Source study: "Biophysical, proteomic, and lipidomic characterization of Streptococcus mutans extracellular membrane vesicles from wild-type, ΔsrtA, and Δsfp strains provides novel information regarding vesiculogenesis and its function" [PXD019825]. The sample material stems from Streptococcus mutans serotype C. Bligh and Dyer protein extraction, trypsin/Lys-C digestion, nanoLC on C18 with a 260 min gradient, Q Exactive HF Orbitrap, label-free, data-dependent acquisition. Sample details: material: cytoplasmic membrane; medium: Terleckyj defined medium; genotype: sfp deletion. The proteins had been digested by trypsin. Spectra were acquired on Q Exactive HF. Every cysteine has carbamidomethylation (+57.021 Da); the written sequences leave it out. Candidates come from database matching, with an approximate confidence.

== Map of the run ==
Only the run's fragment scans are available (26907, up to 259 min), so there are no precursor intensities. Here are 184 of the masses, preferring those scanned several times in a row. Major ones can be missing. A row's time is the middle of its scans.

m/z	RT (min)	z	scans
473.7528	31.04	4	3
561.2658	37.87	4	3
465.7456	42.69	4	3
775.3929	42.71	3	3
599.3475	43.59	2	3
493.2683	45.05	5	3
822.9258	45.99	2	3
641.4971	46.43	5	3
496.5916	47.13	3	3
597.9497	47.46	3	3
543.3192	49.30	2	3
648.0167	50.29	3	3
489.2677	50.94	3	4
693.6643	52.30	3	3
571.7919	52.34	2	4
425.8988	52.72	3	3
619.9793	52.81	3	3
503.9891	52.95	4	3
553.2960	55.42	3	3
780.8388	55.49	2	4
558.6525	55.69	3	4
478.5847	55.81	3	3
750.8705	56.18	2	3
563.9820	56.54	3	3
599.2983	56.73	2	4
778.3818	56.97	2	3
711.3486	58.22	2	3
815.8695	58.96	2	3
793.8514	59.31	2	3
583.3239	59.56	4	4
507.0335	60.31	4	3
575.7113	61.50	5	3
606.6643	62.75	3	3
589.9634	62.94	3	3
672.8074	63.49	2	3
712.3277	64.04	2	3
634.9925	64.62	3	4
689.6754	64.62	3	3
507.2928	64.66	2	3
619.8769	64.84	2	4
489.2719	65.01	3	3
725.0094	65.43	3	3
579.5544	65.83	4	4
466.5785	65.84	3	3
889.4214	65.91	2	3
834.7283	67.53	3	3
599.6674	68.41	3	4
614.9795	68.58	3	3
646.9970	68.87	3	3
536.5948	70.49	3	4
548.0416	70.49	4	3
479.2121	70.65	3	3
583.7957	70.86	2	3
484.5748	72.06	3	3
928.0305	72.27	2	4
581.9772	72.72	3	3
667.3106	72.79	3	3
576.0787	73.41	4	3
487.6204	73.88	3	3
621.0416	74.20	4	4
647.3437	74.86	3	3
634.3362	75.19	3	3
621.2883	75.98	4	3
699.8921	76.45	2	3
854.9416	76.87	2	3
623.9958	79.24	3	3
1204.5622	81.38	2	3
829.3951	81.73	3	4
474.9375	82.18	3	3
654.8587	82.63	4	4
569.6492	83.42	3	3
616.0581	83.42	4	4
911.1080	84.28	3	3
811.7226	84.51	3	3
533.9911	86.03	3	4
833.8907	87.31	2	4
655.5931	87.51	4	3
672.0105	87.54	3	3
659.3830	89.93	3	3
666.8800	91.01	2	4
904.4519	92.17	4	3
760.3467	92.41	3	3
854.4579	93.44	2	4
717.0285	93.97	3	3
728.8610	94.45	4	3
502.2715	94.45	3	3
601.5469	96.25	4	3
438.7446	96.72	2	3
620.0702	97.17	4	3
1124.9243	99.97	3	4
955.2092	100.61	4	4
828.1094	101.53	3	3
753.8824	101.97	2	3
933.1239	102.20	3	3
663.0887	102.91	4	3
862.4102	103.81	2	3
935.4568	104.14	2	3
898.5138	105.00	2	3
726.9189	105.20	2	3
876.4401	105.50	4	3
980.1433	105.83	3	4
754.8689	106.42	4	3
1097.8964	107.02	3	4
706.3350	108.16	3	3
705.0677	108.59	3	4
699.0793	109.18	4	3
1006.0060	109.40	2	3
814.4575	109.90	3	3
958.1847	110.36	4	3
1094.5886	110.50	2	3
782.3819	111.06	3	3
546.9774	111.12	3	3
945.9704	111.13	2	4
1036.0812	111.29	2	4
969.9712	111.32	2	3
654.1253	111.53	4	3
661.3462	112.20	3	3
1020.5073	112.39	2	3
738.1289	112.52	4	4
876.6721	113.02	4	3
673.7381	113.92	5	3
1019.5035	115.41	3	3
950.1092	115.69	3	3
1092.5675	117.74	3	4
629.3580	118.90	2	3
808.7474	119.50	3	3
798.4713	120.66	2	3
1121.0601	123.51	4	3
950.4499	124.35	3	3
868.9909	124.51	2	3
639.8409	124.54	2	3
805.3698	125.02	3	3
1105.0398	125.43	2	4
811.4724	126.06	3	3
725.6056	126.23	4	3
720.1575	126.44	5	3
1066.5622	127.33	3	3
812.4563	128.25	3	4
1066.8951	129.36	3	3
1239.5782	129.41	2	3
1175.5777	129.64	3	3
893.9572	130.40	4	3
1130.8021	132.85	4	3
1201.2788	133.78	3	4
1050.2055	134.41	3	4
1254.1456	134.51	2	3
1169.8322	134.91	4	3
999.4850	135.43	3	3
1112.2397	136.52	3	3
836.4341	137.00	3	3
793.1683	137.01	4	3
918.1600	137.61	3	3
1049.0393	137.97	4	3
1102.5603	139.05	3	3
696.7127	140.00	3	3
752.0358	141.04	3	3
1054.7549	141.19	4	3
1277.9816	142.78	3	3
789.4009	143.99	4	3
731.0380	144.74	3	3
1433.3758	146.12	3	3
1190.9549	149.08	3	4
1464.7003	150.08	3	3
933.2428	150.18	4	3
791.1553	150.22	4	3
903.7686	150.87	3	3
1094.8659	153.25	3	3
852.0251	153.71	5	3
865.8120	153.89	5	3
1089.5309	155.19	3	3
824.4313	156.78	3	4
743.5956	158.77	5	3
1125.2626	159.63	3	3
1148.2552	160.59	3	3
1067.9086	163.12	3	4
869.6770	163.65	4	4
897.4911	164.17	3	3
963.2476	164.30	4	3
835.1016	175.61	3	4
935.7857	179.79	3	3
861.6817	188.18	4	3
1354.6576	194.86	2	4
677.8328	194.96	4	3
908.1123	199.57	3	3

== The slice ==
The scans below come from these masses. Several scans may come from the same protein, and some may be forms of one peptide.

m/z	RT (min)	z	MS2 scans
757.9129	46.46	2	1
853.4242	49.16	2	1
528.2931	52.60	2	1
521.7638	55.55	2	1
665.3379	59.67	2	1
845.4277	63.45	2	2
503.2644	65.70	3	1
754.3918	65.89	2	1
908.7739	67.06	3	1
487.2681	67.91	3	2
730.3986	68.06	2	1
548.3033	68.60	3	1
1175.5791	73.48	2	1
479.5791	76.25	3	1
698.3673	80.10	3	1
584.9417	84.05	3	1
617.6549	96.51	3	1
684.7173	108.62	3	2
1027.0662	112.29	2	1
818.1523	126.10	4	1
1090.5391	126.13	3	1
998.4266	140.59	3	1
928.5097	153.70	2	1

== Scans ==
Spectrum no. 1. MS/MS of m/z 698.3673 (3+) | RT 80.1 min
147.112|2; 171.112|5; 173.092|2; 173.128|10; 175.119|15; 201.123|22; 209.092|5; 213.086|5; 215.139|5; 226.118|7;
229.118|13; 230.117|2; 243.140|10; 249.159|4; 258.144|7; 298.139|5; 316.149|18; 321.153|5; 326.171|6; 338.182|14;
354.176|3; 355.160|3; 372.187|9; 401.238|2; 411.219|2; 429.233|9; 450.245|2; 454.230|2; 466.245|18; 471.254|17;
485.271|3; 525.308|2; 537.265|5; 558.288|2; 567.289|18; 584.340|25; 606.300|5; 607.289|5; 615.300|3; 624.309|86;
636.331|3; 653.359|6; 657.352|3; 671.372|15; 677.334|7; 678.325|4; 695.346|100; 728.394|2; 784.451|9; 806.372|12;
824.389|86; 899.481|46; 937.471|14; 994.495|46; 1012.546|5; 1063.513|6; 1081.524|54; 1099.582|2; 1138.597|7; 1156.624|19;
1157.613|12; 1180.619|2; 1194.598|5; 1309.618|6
Suggested sequence: NKEVISIDISGLEAGTQYR
Estimated probability: 99%
Marked peaks: 175.119: y1; 338.182: y2; 466.245: y3; 567.289: y4; 624.309: y5; 695.346: y6; 824.389: y7; 937.471: y8; 994.495: y9; 1081.524: y10; 372.187: b3; 471.254: b4; 584.340: b5; 671.372: b6; 784.451: b7; 899.481: b8; 450.245: b8^2; 1156.624: b11; 321.153: y2-NH3; 606.300: y5-H2O; 677.334: y6-H2O; 678.325: y6-NH3; 806.372: y7-H2O; 1063.513: y10-H2O; 226.118: b2-NH3; 354.176: b3-H2O; 355.160: b3-NH3; 454.230: b4-NH3; 653.359: b6-H2O; 171.112: GL internal; 173.128: IS-CO internal; 201.123: IS internal; 229.118: EV internal; 258.144: KE internal; 298.139: SID-H2O internal; 316.149: SID internal; 429.233: EVIS internal

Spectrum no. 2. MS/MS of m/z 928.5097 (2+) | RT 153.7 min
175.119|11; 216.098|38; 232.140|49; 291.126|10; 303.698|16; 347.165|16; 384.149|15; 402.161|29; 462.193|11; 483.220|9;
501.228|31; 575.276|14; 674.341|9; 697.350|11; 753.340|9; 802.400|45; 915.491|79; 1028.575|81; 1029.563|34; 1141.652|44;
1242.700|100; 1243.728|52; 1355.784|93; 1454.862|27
Suggested sequence: ADSQVITLLLQVLDDGR
Estimated probability: 99%
Marked peaks: 175.119: y1; 232.140: y2; 347.165: y3; 462.193: y4; 575.276: y5; 674.341: y6; 802.400: y7; 915.491: y8; 1028.575: y9; 1141.652: y10; 1242.700: y11; 1355.784: y12; 1454.862: y13; 402.161: b4; 501.228: b5; 384.149: b4-H2O; 483.220: b5-H2O; 697.350: b7-H2O; 216.098: SQ internal

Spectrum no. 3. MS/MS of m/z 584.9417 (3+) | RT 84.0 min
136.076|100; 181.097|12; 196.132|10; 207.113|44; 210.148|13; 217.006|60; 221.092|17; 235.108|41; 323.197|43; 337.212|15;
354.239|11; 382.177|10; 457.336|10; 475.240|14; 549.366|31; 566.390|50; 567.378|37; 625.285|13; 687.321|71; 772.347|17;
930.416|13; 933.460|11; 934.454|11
Suggested sequence: YGVPTAAYGTFSDFEK
Estimated probability: 90%
Marked peaks: 625.285: y5; 772.347: y6; 930.416: y8; 221.092: b2; 136.076: imm(Y)
Looks chimeric with: SFFVPDWNR/2 at m/z 584.28, with 235.108: b2; 382.177: b3; 475.240: y3; 687.321: y5; 933.460: y7

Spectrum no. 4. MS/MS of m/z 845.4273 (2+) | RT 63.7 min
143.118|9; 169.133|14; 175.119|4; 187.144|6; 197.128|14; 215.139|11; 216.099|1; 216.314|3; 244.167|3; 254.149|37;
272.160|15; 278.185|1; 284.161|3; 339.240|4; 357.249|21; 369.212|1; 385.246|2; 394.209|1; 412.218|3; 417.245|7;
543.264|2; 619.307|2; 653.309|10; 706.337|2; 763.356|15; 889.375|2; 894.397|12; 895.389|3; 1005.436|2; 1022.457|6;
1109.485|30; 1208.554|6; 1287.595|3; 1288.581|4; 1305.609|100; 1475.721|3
Suggested sequence: LTGIPVSQMGSSDIER
Estimated probability: 99%
Marked peaks: 175.119: y1; 417.245: y3; 619.307: y5; 706.337: y6; 763.356: y7; 894.397: y8; 1022.457: y9; 1109.485: y10; 1208.554: y11; 1305.609: y12; 653.309: y12^2; 1475.721: y14; 215.139: b2; 272.160: b3; 385.246: b4; 1005.436: y9-NH3; 1287.595: y12-H2O; 1288.581: y12-NH3; 197.128: b2-H2O; 254.149: b3-H2O; 187.144: a2; 244.167: a3; 357.249: a4; 216.099: SQ internal; 284.161: PVS internal; 369.212: TGIP internal; 412.218: PVSQ internal

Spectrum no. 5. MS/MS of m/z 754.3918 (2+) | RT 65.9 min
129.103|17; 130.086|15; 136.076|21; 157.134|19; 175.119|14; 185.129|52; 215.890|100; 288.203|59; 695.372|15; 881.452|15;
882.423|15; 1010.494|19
Suggested sequence: LAAELEWSKDFAK
Estimated probability: 90%
Marked peaks: 695.372: y6; 881.452: y7; 1010.494: y8; 185.129: b2; 129.103: y1-H2O; 130.086: y1-NH3; 882.423: b8-H2O; 157.134: a2

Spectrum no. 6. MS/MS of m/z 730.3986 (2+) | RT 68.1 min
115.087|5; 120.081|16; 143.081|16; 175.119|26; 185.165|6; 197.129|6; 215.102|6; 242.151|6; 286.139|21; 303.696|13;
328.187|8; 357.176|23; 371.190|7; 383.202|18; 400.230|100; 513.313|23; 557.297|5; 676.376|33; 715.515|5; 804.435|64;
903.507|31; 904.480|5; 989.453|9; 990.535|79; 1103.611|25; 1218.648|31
Suggested sequence: AAVDLSVQYIPQR
Estimated probability: 99%
Marked peaks: 175.119: y1; 400.230: y3; 513.313: y4; 676.376: y5; 804.435: y6; 903.507: y7; 990.535: y8; 1103.611: y9; 1218.648: y10; 143.081: b2; 242.151: b3; 357.176: b4; 557.297: b6; 383.202: y3-NH3; 115.087: a2; 215.102: VD internal; 286.139: AVD internal; 328.187: VDL internal

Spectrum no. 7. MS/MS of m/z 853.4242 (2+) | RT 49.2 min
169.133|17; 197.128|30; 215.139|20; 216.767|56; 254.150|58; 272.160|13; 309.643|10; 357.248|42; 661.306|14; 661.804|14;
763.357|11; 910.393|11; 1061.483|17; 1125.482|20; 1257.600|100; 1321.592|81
Compared with scan 4, the neutral mass is about 15.99 Da heavier. Shared peaks include scan 4's b2, b3 and y7. Shifted by that mass, divided by the ion's charge: that scan's y8 to 910.393, y10 to 1125.482, y12 to 1321.592, y12^2 to 661.306.
Suggested sequence: LTGIPVSQM[+15.9949]GSSDIER
Estimated probability: 90%
Marked peaks: 763.357: y7; 910.393: y8; 1125.482: y10; 1321.592: y12; 661.306: y12^2; 215.139: b2; 272.160: b3; 1061.483: y10-CH4SO; 1257.600: y12-CH4SO; 197.128: b2-H2O; 254.150: b3-H2O; 661.804: y12^2+i

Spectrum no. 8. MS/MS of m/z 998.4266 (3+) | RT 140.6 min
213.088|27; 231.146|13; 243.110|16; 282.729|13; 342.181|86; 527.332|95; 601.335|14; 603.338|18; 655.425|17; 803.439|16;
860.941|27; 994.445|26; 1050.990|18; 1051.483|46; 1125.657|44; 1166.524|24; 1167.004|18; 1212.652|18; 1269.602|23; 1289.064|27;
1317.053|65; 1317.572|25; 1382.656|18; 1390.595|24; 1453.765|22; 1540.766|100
Suggested sequence: DPFGNMDDIFNQLMGNMGGYN[+0.9840]SENRR
Estimated probability: 10%
Also possible: DPFGNMDDIFNQLMGN[+0.9840]MGGYNSENRR, probability 10%; DPFGNMDDIFN[+0.9840]QLMGNMGGYNSENRR, probability 10%; DPFGNMDDIFNQLMGNMGGYNSEN[+0.9840]RR, probability 10%
Localization is not certain.
Marked peaks, taking the likeliest candidate: 1051.483: y18^2; 1166.524: y20^2; 1289.064: y22^2; 1317.572: y23^2; 213.088: b2

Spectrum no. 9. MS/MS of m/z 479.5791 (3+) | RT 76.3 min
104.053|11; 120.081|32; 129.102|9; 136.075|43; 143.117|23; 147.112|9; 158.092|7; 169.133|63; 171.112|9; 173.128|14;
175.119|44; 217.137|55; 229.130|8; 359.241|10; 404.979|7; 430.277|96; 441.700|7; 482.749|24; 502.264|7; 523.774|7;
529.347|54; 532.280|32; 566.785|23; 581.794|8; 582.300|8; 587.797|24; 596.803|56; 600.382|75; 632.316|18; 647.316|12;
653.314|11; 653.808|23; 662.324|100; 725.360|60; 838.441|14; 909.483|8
Suggested sequence: VFSVGGDLVEMQR
Estimated probability: 60%
Marked peaks: 175.119: y1; 662.324: b7; 158.092: y1-NH3; 229.130: b2-H2O; 104.053: imm(M); 120.081: imm(F)
Looks chimeric with: KGATFYGIAVALAR/3 at m/z 479.95, with 359.241: y3; 430.277: y4; 529.347: y5; 600.382: y6; 725.360: b7; 838.441: b8; 909.483: b9

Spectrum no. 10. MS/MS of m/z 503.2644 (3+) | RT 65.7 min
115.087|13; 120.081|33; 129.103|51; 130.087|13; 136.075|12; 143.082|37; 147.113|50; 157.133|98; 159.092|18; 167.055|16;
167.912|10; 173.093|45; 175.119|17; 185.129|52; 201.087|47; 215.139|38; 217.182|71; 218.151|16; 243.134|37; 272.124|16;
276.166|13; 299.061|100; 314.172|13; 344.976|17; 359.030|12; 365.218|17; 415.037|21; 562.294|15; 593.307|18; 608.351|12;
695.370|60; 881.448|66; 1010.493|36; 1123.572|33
The same neutral mass as scan 5, in a different charge state and at about the same time. Recurring here: that scan's b2, y6, y7 and y8.
Suggested sequence: LAAELEWSKDFAK
Estimated probability: 99%
Marked peaks: 147.113: y1; 218.151: y2; 365.218: y3; 695.370: y6; 881.448: y7; 1010.493: y8; 1123.572: y9; 562.294: y9^2; 185.129: b2; 129.103: y1-H2O; 130.087: y1-NH3; 157.133: a2; 115.087: AA-CO internal; 143.082: AA internal; 173.093: AE-CO internal; 201.087: AE internal; 215.139: EL-CO internal; 243.134: EL internal; 272.124: AAE internal; 314.172: AEL internal; 120.081: imm(F); 159.092: imm(W)

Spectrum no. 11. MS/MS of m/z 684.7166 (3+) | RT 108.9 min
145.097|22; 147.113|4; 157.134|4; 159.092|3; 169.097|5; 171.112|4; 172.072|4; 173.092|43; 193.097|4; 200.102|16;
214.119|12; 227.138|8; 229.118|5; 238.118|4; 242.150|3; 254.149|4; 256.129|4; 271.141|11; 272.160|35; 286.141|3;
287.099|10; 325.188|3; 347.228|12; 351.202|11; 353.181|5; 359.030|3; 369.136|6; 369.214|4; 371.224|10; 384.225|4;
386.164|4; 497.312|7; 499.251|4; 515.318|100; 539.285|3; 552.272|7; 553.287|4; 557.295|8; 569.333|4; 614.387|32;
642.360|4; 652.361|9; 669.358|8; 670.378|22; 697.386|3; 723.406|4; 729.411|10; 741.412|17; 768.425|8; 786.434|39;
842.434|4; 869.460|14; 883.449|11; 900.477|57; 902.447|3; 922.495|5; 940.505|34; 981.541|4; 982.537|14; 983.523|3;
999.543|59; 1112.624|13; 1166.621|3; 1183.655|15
Suggested sequence: TAVVEGLAQAIVNGDVPASIK
Estimated probability: 99%
Marked peaks: 147.113: y1; 347.228: y3; 515.318: y5; 614.387: y6; 729.411: y7; 786.434: y8; 900.477: y9; 999.543: y10; 1112.624: y11; 1183.655: y12; 173.092: b2; 272.160: b3; 371.224: b4; 557.295: b6; 670.378: b7; 741.412: b8; 869.460: b9; 940.505: b10; 497.312: y5-H2O; 768.425: y8-H2O; 883.449: y9-NH3; 981.541: y10-H2O; 254.149: b3-H2O; 539.285: b6-H2O; 652.361: b7-H2O; 723.406: b8-H2O; 922.495: b10-H2O; 145.097: a2; 169.097: PA internal; 171.112: AV internal; 172.072: NG internal; 200.102: AQ internal; 214.119: VN internal; 229.118: VE internal; 238.118: PAS-H2O internal; 242.150: GLA internal; 256.129: PAS internal; 271.141: AQA internal; 286.141: VEG internal; 287.099: NGD internal; 369.214: PASI internal; 384.225: LAQA internal; 386.164: VNGD internal

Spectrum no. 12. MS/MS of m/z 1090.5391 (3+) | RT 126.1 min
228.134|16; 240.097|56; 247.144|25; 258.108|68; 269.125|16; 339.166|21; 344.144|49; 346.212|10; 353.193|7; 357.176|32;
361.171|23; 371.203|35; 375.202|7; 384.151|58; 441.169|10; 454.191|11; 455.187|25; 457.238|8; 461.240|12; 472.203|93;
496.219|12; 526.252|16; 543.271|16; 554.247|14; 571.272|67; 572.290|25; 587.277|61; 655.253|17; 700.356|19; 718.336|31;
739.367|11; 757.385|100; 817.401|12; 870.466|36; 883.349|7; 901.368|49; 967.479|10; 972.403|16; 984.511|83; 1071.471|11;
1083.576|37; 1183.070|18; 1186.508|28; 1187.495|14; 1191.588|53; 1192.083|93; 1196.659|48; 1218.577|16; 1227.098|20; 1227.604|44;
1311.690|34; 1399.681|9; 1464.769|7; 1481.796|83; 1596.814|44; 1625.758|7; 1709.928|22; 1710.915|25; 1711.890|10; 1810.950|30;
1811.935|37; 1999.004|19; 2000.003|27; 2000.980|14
Suggested sequence: DVEQVFVAPGNDGMTLDGLDLVNIGISEHSK
Estimated probability: 99%
Marked peaks: 371.203: y3; 587.277: y5; 700.356: y6; 757.385: y7; 870.466: y8; 984.511: y9; 1083.576: y10; 1196.659: y11; 1311.690: y12; 1481.796: y14; 1596.814: y15; 1810.950: y17; 1999.004: y19; 1191.588: y23^2; 1227.098: y24^2; 1399.681: y27^2; 344.144: b3; 472.203: b4; 571.272: b5; 718.336: b6; 817.401: b7; 353.193: y3-H2O; 739.367: y7-H2O; 1464.769: y14-NH3; 1183.070: y23-NH3^2; 1218.577: y24-NH3^2; 454.191: b4-H2O; 554.247: b5-NH3; 967.479: b9-H2O; 228.134: QV internal; 240.097: EQ-H2O internal; 247.144: VF internal; 258.108: EQ internal; 269.125: PGN internal; 339.166: VEQ-H2O internal; 346.212: VFV internal; 357.176: VEQ internal; 375.202: QVF internal; 384.151: PGND internal; 441.169: SEHS internal; 1192.083: y23^2+i; 1227.604: y24^2+i; 2000.003: y19+i

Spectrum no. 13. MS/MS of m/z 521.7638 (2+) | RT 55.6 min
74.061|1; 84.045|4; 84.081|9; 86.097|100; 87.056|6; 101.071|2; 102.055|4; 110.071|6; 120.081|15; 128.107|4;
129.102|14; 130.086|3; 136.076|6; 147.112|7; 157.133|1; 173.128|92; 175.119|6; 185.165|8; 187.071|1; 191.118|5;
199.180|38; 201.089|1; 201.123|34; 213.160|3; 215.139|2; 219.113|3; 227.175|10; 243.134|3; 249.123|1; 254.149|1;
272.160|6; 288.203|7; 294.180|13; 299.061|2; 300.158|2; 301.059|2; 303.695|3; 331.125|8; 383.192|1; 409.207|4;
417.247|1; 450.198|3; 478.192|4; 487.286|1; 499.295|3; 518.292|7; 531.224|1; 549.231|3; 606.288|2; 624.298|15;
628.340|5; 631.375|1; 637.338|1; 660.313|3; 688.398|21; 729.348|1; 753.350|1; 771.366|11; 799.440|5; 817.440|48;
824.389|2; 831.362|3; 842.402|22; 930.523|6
Suggested sequence: SLAFTNDFK
Estimated probability: 99%
Marked peaks: 147.112: y1; 294.180: y2; 409.207: y3; 624.298: y5; 771.366: y6; 842.402: y7; 201.123: b2; 272.160: b3; 129.102: y1-H2O; 130.086: y1-NH3; 606.288: y5-H2O; 753.350: y6-H2O; 824.389: y7-H2O; 254.149: b3-H2O; 173.128: a2; 191.118: AF-CO internal; 219.113: AF internal; 249.123: FT internal; 331.125: TND internal; 478.192: FTND internal; 74.061: imm(T); 84.081: imm(K-NH3); 86.097: imm(L/I); 87.056: imm(N); 120.081: imm(F)
Looks chimeric with: IIEGITELR/2 at m/z 522.31, with 175.119: y1; 227.175: b2; 288.203: y2; 417.247: y3; 518.292: y4; 631.375: y5; 688.398: y6; 817.440: y7; 930.523: y8

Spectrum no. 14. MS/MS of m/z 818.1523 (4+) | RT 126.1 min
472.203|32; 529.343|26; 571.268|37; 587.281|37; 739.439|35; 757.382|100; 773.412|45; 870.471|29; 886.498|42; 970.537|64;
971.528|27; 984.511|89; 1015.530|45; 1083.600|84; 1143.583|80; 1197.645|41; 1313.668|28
The same neutral mass as scan 12, at another charge and at about the same time. Recurring here: scan 12's b4, b5, y5, y7, y8, y9 and y10.
Suggested sequence: DVEQVFVAPGNDGMTLDGLDLVNIGISEHSK
Estimated probability: 60%
Marked peaks: 587.281: y5; 757.382: y7; 870.471: y8; 984.511: y9; 1083.600: y10; 472.203: b4; 571.268: b5
Looks chimeric with: DRVGVIVSSGIGGLQELEDQIIR/3 at m/z 818.45, with 529.343: y4; 773.412: y6; 886.498: y7; 970.537: b10

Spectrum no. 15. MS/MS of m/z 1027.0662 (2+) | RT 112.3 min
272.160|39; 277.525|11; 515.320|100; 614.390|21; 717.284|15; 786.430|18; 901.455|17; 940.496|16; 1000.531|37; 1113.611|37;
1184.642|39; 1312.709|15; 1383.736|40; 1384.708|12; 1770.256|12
Relative to scan 11, this peptide measures about 0.99 Da heavier. Shared peaks include that scan's b3, b10, y5, y6 and y8. Moved by the same mass: scan 11's y9 to 901.455, y10 to 1000.531, y11 to 1113.611, y12 to 1184.642.
Suggested sequence: TAVVEGLAQAIVN[+0.9840]GDVPASIK
Estimated probability: 99%
Marked peaks: 515.320: y5; 614.390: y6; 786.430: y8; 901.455: y9; 1000.531: y10; 1113.611: y11; 1184.642: y12; 1312.709: y13; 1383.736: y14; 272.160: b3; 940.496: b10

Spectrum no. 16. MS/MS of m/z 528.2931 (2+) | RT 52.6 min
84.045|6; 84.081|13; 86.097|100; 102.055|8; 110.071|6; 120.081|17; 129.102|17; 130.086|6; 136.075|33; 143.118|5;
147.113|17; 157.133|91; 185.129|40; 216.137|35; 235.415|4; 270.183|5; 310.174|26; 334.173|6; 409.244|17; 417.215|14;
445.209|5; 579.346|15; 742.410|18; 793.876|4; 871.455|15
Suggested sequence: ALEYGIVYK
Estimated probability: 99%
Marked peaks: 147.113: y1; 310.174: y2; 409.244: y3; 579.346: y5; 742.410: y6; 871.455: y7; 185.129: b2; 129.102: y1-H2O; 130.086: y1-NH3; 157.133: a2; 270.183: GIV internal; 334.173: YGI internal; 84.045: imm(E-H2O); 84.081: imm(K-NH3); 86.097: imm(L/I); 102.055: imm(E); 136.075: imm(Y)

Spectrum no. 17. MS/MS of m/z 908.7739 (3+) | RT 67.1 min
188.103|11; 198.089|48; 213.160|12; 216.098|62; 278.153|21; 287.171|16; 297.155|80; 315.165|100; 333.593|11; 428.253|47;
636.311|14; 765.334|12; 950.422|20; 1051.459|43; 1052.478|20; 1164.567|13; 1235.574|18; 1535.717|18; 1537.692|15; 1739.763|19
Suggested sequence: NTVIIATSNAGFGNEALTGQEDKDMK
Estimated probability: 90%
Marked peaks: 278.153: y2; 636.311: y5; 765.334: y6; 950.422: y8; 1051.459: y9; 1164.567: y10; 1235.574: y11; 1535.717: y14; 1739.763: y16; 216.098: b2; 315.165: b3; 428.253: b4; 198.089: b2-H2O; 297.155: b3-H2O; 188.103: a2; 287.171: a3; 213.160: VI internal

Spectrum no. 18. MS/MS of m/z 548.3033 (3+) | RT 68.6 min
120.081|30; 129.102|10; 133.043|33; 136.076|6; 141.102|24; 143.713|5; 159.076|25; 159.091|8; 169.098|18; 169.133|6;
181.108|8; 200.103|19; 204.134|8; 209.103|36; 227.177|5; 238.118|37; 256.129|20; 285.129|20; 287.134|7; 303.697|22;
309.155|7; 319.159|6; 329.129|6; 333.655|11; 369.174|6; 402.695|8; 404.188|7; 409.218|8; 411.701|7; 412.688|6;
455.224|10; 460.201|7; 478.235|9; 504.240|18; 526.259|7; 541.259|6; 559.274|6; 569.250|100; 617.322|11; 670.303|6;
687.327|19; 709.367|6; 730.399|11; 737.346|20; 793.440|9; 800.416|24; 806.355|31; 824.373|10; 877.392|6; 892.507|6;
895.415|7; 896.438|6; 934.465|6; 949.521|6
Suggested sequence: KDDTVQILLINAN[+0.9840]GK
Estimated probability: 95%
Marked peaks: 204.134: y2; 319.159: y3; 504.240: y5; 617.322: y6; 730.399: y7; 460.201: b4; 559.274: b5; 687.327: b6; 800.416: b7; 129.102: y1-H2O; 541.259: b5-H2O; 670.303: b6-NH3

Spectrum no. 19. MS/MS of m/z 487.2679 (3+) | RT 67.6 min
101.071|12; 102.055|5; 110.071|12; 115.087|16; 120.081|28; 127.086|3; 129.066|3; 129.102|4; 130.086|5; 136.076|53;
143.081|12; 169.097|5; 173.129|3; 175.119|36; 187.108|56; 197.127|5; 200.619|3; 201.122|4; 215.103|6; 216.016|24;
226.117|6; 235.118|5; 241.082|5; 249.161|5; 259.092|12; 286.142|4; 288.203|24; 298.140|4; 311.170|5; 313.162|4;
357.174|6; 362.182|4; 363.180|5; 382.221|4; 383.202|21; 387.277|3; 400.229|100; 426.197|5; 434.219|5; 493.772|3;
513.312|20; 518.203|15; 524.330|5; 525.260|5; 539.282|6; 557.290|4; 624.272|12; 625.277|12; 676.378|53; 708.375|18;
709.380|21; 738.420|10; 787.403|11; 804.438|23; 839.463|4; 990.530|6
The same neutral mass as scan 6, at another charge and at about the same time. The peaks in common include that scan's b4, b6, y1, y3, y4, y5, y6 and y8.
Suggested sequence: AAVDLSVQYIPQR
Estimated probability: 99%
Marked peaks: 175.119: y1; 400.229: y3; 200.619: y3^2; 513.312: y4; 676.378: y5; 804.438: y6; 990.530: y8; 143.081: b2; 357.174: b4; 557.290: b6; 382.221: y3-H2O; 383.202: y3-NH3; 787.403: y6-NH3; 539.282: b6-H2O; 115.087: a2; 169.097: SV-H2O internal; 173.129: LS-CO internal; 187.108: SV internal; 201.122: LS internal; 215.103: VD internal; 226.117: PQ internal; 101.071: imm(Q); 136.076: imm(Y)

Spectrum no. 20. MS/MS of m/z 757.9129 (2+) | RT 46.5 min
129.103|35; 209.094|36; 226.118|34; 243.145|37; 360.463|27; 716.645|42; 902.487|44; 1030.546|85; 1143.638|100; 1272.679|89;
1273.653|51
Suggested sequence: NKEIQETAEILAR
Estimated probability: 90%
Marked peaks: 902.487: y8; 1030.546: y9; 1143.638: y10; 1272.679: y11; 243.145: b2; 226.118: b2-NH3

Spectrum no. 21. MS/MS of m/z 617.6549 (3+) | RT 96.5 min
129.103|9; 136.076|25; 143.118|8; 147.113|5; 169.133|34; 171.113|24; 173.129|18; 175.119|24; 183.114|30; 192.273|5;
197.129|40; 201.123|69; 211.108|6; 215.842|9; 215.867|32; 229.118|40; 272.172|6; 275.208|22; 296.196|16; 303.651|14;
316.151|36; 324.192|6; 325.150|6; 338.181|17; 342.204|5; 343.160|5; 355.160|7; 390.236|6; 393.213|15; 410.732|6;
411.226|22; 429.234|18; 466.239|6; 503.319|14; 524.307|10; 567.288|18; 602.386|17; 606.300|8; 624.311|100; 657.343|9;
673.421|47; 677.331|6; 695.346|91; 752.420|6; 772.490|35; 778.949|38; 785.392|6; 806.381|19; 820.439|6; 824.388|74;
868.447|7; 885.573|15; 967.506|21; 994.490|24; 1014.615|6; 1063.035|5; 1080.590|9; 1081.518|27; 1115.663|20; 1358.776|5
Compared with scan 1, the neutral mass is about 242.14 Da lighter. Shared peaks include that scan's y2, y3, y4, y5, y6, y7, y9 and y10. Shifted by that mass: that scan's b4 to 229.118 (b2 here), b5 to 342.204 (b3 here), b6 to 429.234 (b4 here), b8 to 657.343 (b6 here).
Suggested sequence: EVISIDISGLEAGTQYR
Estimated probability: 99%
Marked peaks: 175.119: y1; 338.181: y2; 466.239: y3; 567.288: y4; 624.311: y5; 695.346: y6; 824.388: y7; 994.490: y9; 1081.518: y10; 229.118: b2; 342.204: b3; 429.234: b4; 657.343: b6; 606.300: y5-H2O; 303.651: y5-H2O^2; 677.331: y6-H2O; 806.381: y7-H2O; 211.108: b2-H2O; 324.192: b3-H2O; 411.226: b4-H2O; 524.307: b5-H2O; 752.420: b7-H2O; 201.123: a2; 143.118: GL-CO internal; 171.113: GL internal; 316.151: SID internal; 136.076: imm(Y)
Looks chimeric with: VPVPTGSVTELVAVLDKK/3 at m/z 618.03, with 147.113: y1; 197.129: b2; 275.208: y2; 296.196: b3; 390.236: y3; 503.319: y4; 602.386: y5; 673.421: y6; 772.490: y7; 885.573: y8; 967.506: b10; 1014.615: y9; 1080.590: b11; 1115.663: y10

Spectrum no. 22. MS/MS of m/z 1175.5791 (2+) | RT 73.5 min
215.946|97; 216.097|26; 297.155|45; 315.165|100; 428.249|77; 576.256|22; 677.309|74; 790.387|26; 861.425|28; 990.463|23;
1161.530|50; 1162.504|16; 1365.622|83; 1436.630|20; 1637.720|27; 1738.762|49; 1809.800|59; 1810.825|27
Compared with scan 17, this peptide measures about 374.16 Da lighter. The peaks in common include scan 17's b2, b3 and b4. Moved by the same mass: that scan's y8 to 576.256 (y5 here), y9 to 677.309 (y6 here), y11 to 861.425 (y8 here), y16 to 1365.622 (y13 here).
Suggested sequence: NTVIIATSNAGFGNEALTGQEDK
Estimated probability: 99%
Marked peaks: 576.256: y5; 677.309: y6; 790.387: y7; 861.425: y8; 990.463: y9; 1161.530: y11; 1365.622: y13; 1436.630: y14; 1637.720: y16; 1738.762: y17; 1809.800: y18; 216.097: b2; 315.165: b3; 428.249: b4; 297.155: b3-H2O

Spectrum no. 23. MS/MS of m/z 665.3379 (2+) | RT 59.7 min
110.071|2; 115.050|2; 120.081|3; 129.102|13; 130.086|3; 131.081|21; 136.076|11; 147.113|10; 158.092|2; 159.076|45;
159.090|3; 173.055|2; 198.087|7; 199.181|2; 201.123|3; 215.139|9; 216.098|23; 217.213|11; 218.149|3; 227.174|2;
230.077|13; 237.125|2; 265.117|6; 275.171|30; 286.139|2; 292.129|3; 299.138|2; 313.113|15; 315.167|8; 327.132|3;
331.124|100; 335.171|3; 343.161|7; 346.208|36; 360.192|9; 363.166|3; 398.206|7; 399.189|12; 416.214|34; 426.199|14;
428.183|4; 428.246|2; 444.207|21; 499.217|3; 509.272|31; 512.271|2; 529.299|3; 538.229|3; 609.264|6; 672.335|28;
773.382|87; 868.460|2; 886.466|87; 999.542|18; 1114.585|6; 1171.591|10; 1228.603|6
Suggested sequence: TGGDIITYYAGAK
Estimated probability: 99%
Marked peaks: 147.113: y1; 218.149: y2; 275.171: y3; 346.208: y4; 509.272: y5; 672.335: y6; 773.382: y7; 886.466: y8; 999.542: y9; 1114.585: y10; 1171.591: y11; 159.076: b2; 216.098: b3; 331.124: b4; 444.207: b5; 129.102: y1-H2O; 130.086: y1-NH3; 201.123: y2-NH3; 868.460: y8-H2O; 198.087: b3-H2O; 313.113: b4-H2O; 426.199: b5-H2O; 131.081: a2; 416.214: a5; 115.050: GG internal; 173.055: GD internal; 199.181: II-CO internal; 215.139: IT internal; 227.174: II internal; 230.077: GGD internal; 237.125: TY-CO internal; 265.117: TY internal; 286.139: GDI internal; 292.129: YAG internal; 299.138: YY-CO internal; 327.132: YY internal; 343.161: GGDI internal; 363.166: YAGA internal; 428.183: TYY internal; 499.217: TYYA internal; 136.076: imm(Y)

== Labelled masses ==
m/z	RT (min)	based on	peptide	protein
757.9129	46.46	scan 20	NKEIQETAEILAR	clp
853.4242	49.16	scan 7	LTGIPVSQM[+15.9949]GSSDIER	clp
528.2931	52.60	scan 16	ALEYGIVYK	fabM
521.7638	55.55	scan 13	SLAFTNDFK	fabM
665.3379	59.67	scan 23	TGGDIITYYAGAK	purD
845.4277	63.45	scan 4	LTGIPVSQMGSSDIER	clp
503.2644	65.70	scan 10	LAAELEWSKDFAK	purD
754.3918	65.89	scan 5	LAAELEWSKDFAK	purD
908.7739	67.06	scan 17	NTVIIATSNAGFGNEALTGQEDKDMK	clp
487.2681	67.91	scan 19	AAVDLSVQYIPQR	clp
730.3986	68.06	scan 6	AAVDLSVQYIPQR	clp
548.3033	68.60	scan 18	KDDTVQILLINAN[+0.9840]GK	fabM
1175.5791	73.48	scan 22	NTVIIATSNAGFGNEALTGQEDK	clp
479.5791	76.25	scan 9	VFSVGGDLVEMQR (uncertain)	fabM, if the peptide is right
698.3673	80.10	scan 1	NKEVISIDISGLEAGTQYR	clp
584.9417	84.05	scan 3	YGVPTAAYGTFSDFEK	purD
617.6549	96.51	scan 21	EVISIDISGLEAGTQYR	clp
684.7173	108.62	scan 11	TAVVEGLAQAIVNGDVPASIK	clp
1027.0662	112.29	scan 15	TAVVEGLAQAIVN[+0.9840]GDVPASIK	clp
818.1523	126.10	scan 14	DVEQVFVAPGNDGMTLDGLDLVNIGISEHSK (uncertain)	purD, if the peptide is right
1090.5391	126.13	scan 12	DVEQVFVAPGNDGMTLDGLDLVNIGISEHSK	purD
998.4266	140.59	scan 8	DPFGNMDDIFNQLMGNMGGYN[+0.9840]SENRR (only a guess)	clp, if the peptide is right
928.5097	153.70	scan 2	ADSQVITLLLQVLDDGR	clp

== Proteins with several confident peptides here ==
- Scans 1, 2, 4, 6, 7, 11, 15, 17, 19, 20, 21 and 22: 9 peptides of Clp-like ATP-dependent protease, ATP-binding subunit (clp, Q8DUH3). These scans cover residues 100-112, 129-168, 290-302, 391-406, 531-547 and 560-585 of its 701 residues. Scan 8 may belong here too.
- Scans 3, 5, 10, 12 and 23: 4 peptides of Phosphoribosylamine--glycine ligase (purD, Q8DWJ7). These scans cover residues 24-54, 96-108, 114-129 and 352-364 of its 419 residues. Scan 14 may belong here too.
- Scans 13, 16 and 18: 3 peptides of Trans-2-decenoyl-[acyl-carrier-protein] isomerase (fabM, Q8DSN0). These scans cover residues 45-59, 176-184 and 238-246 of its 263 residues. Scan 9 may belong here too.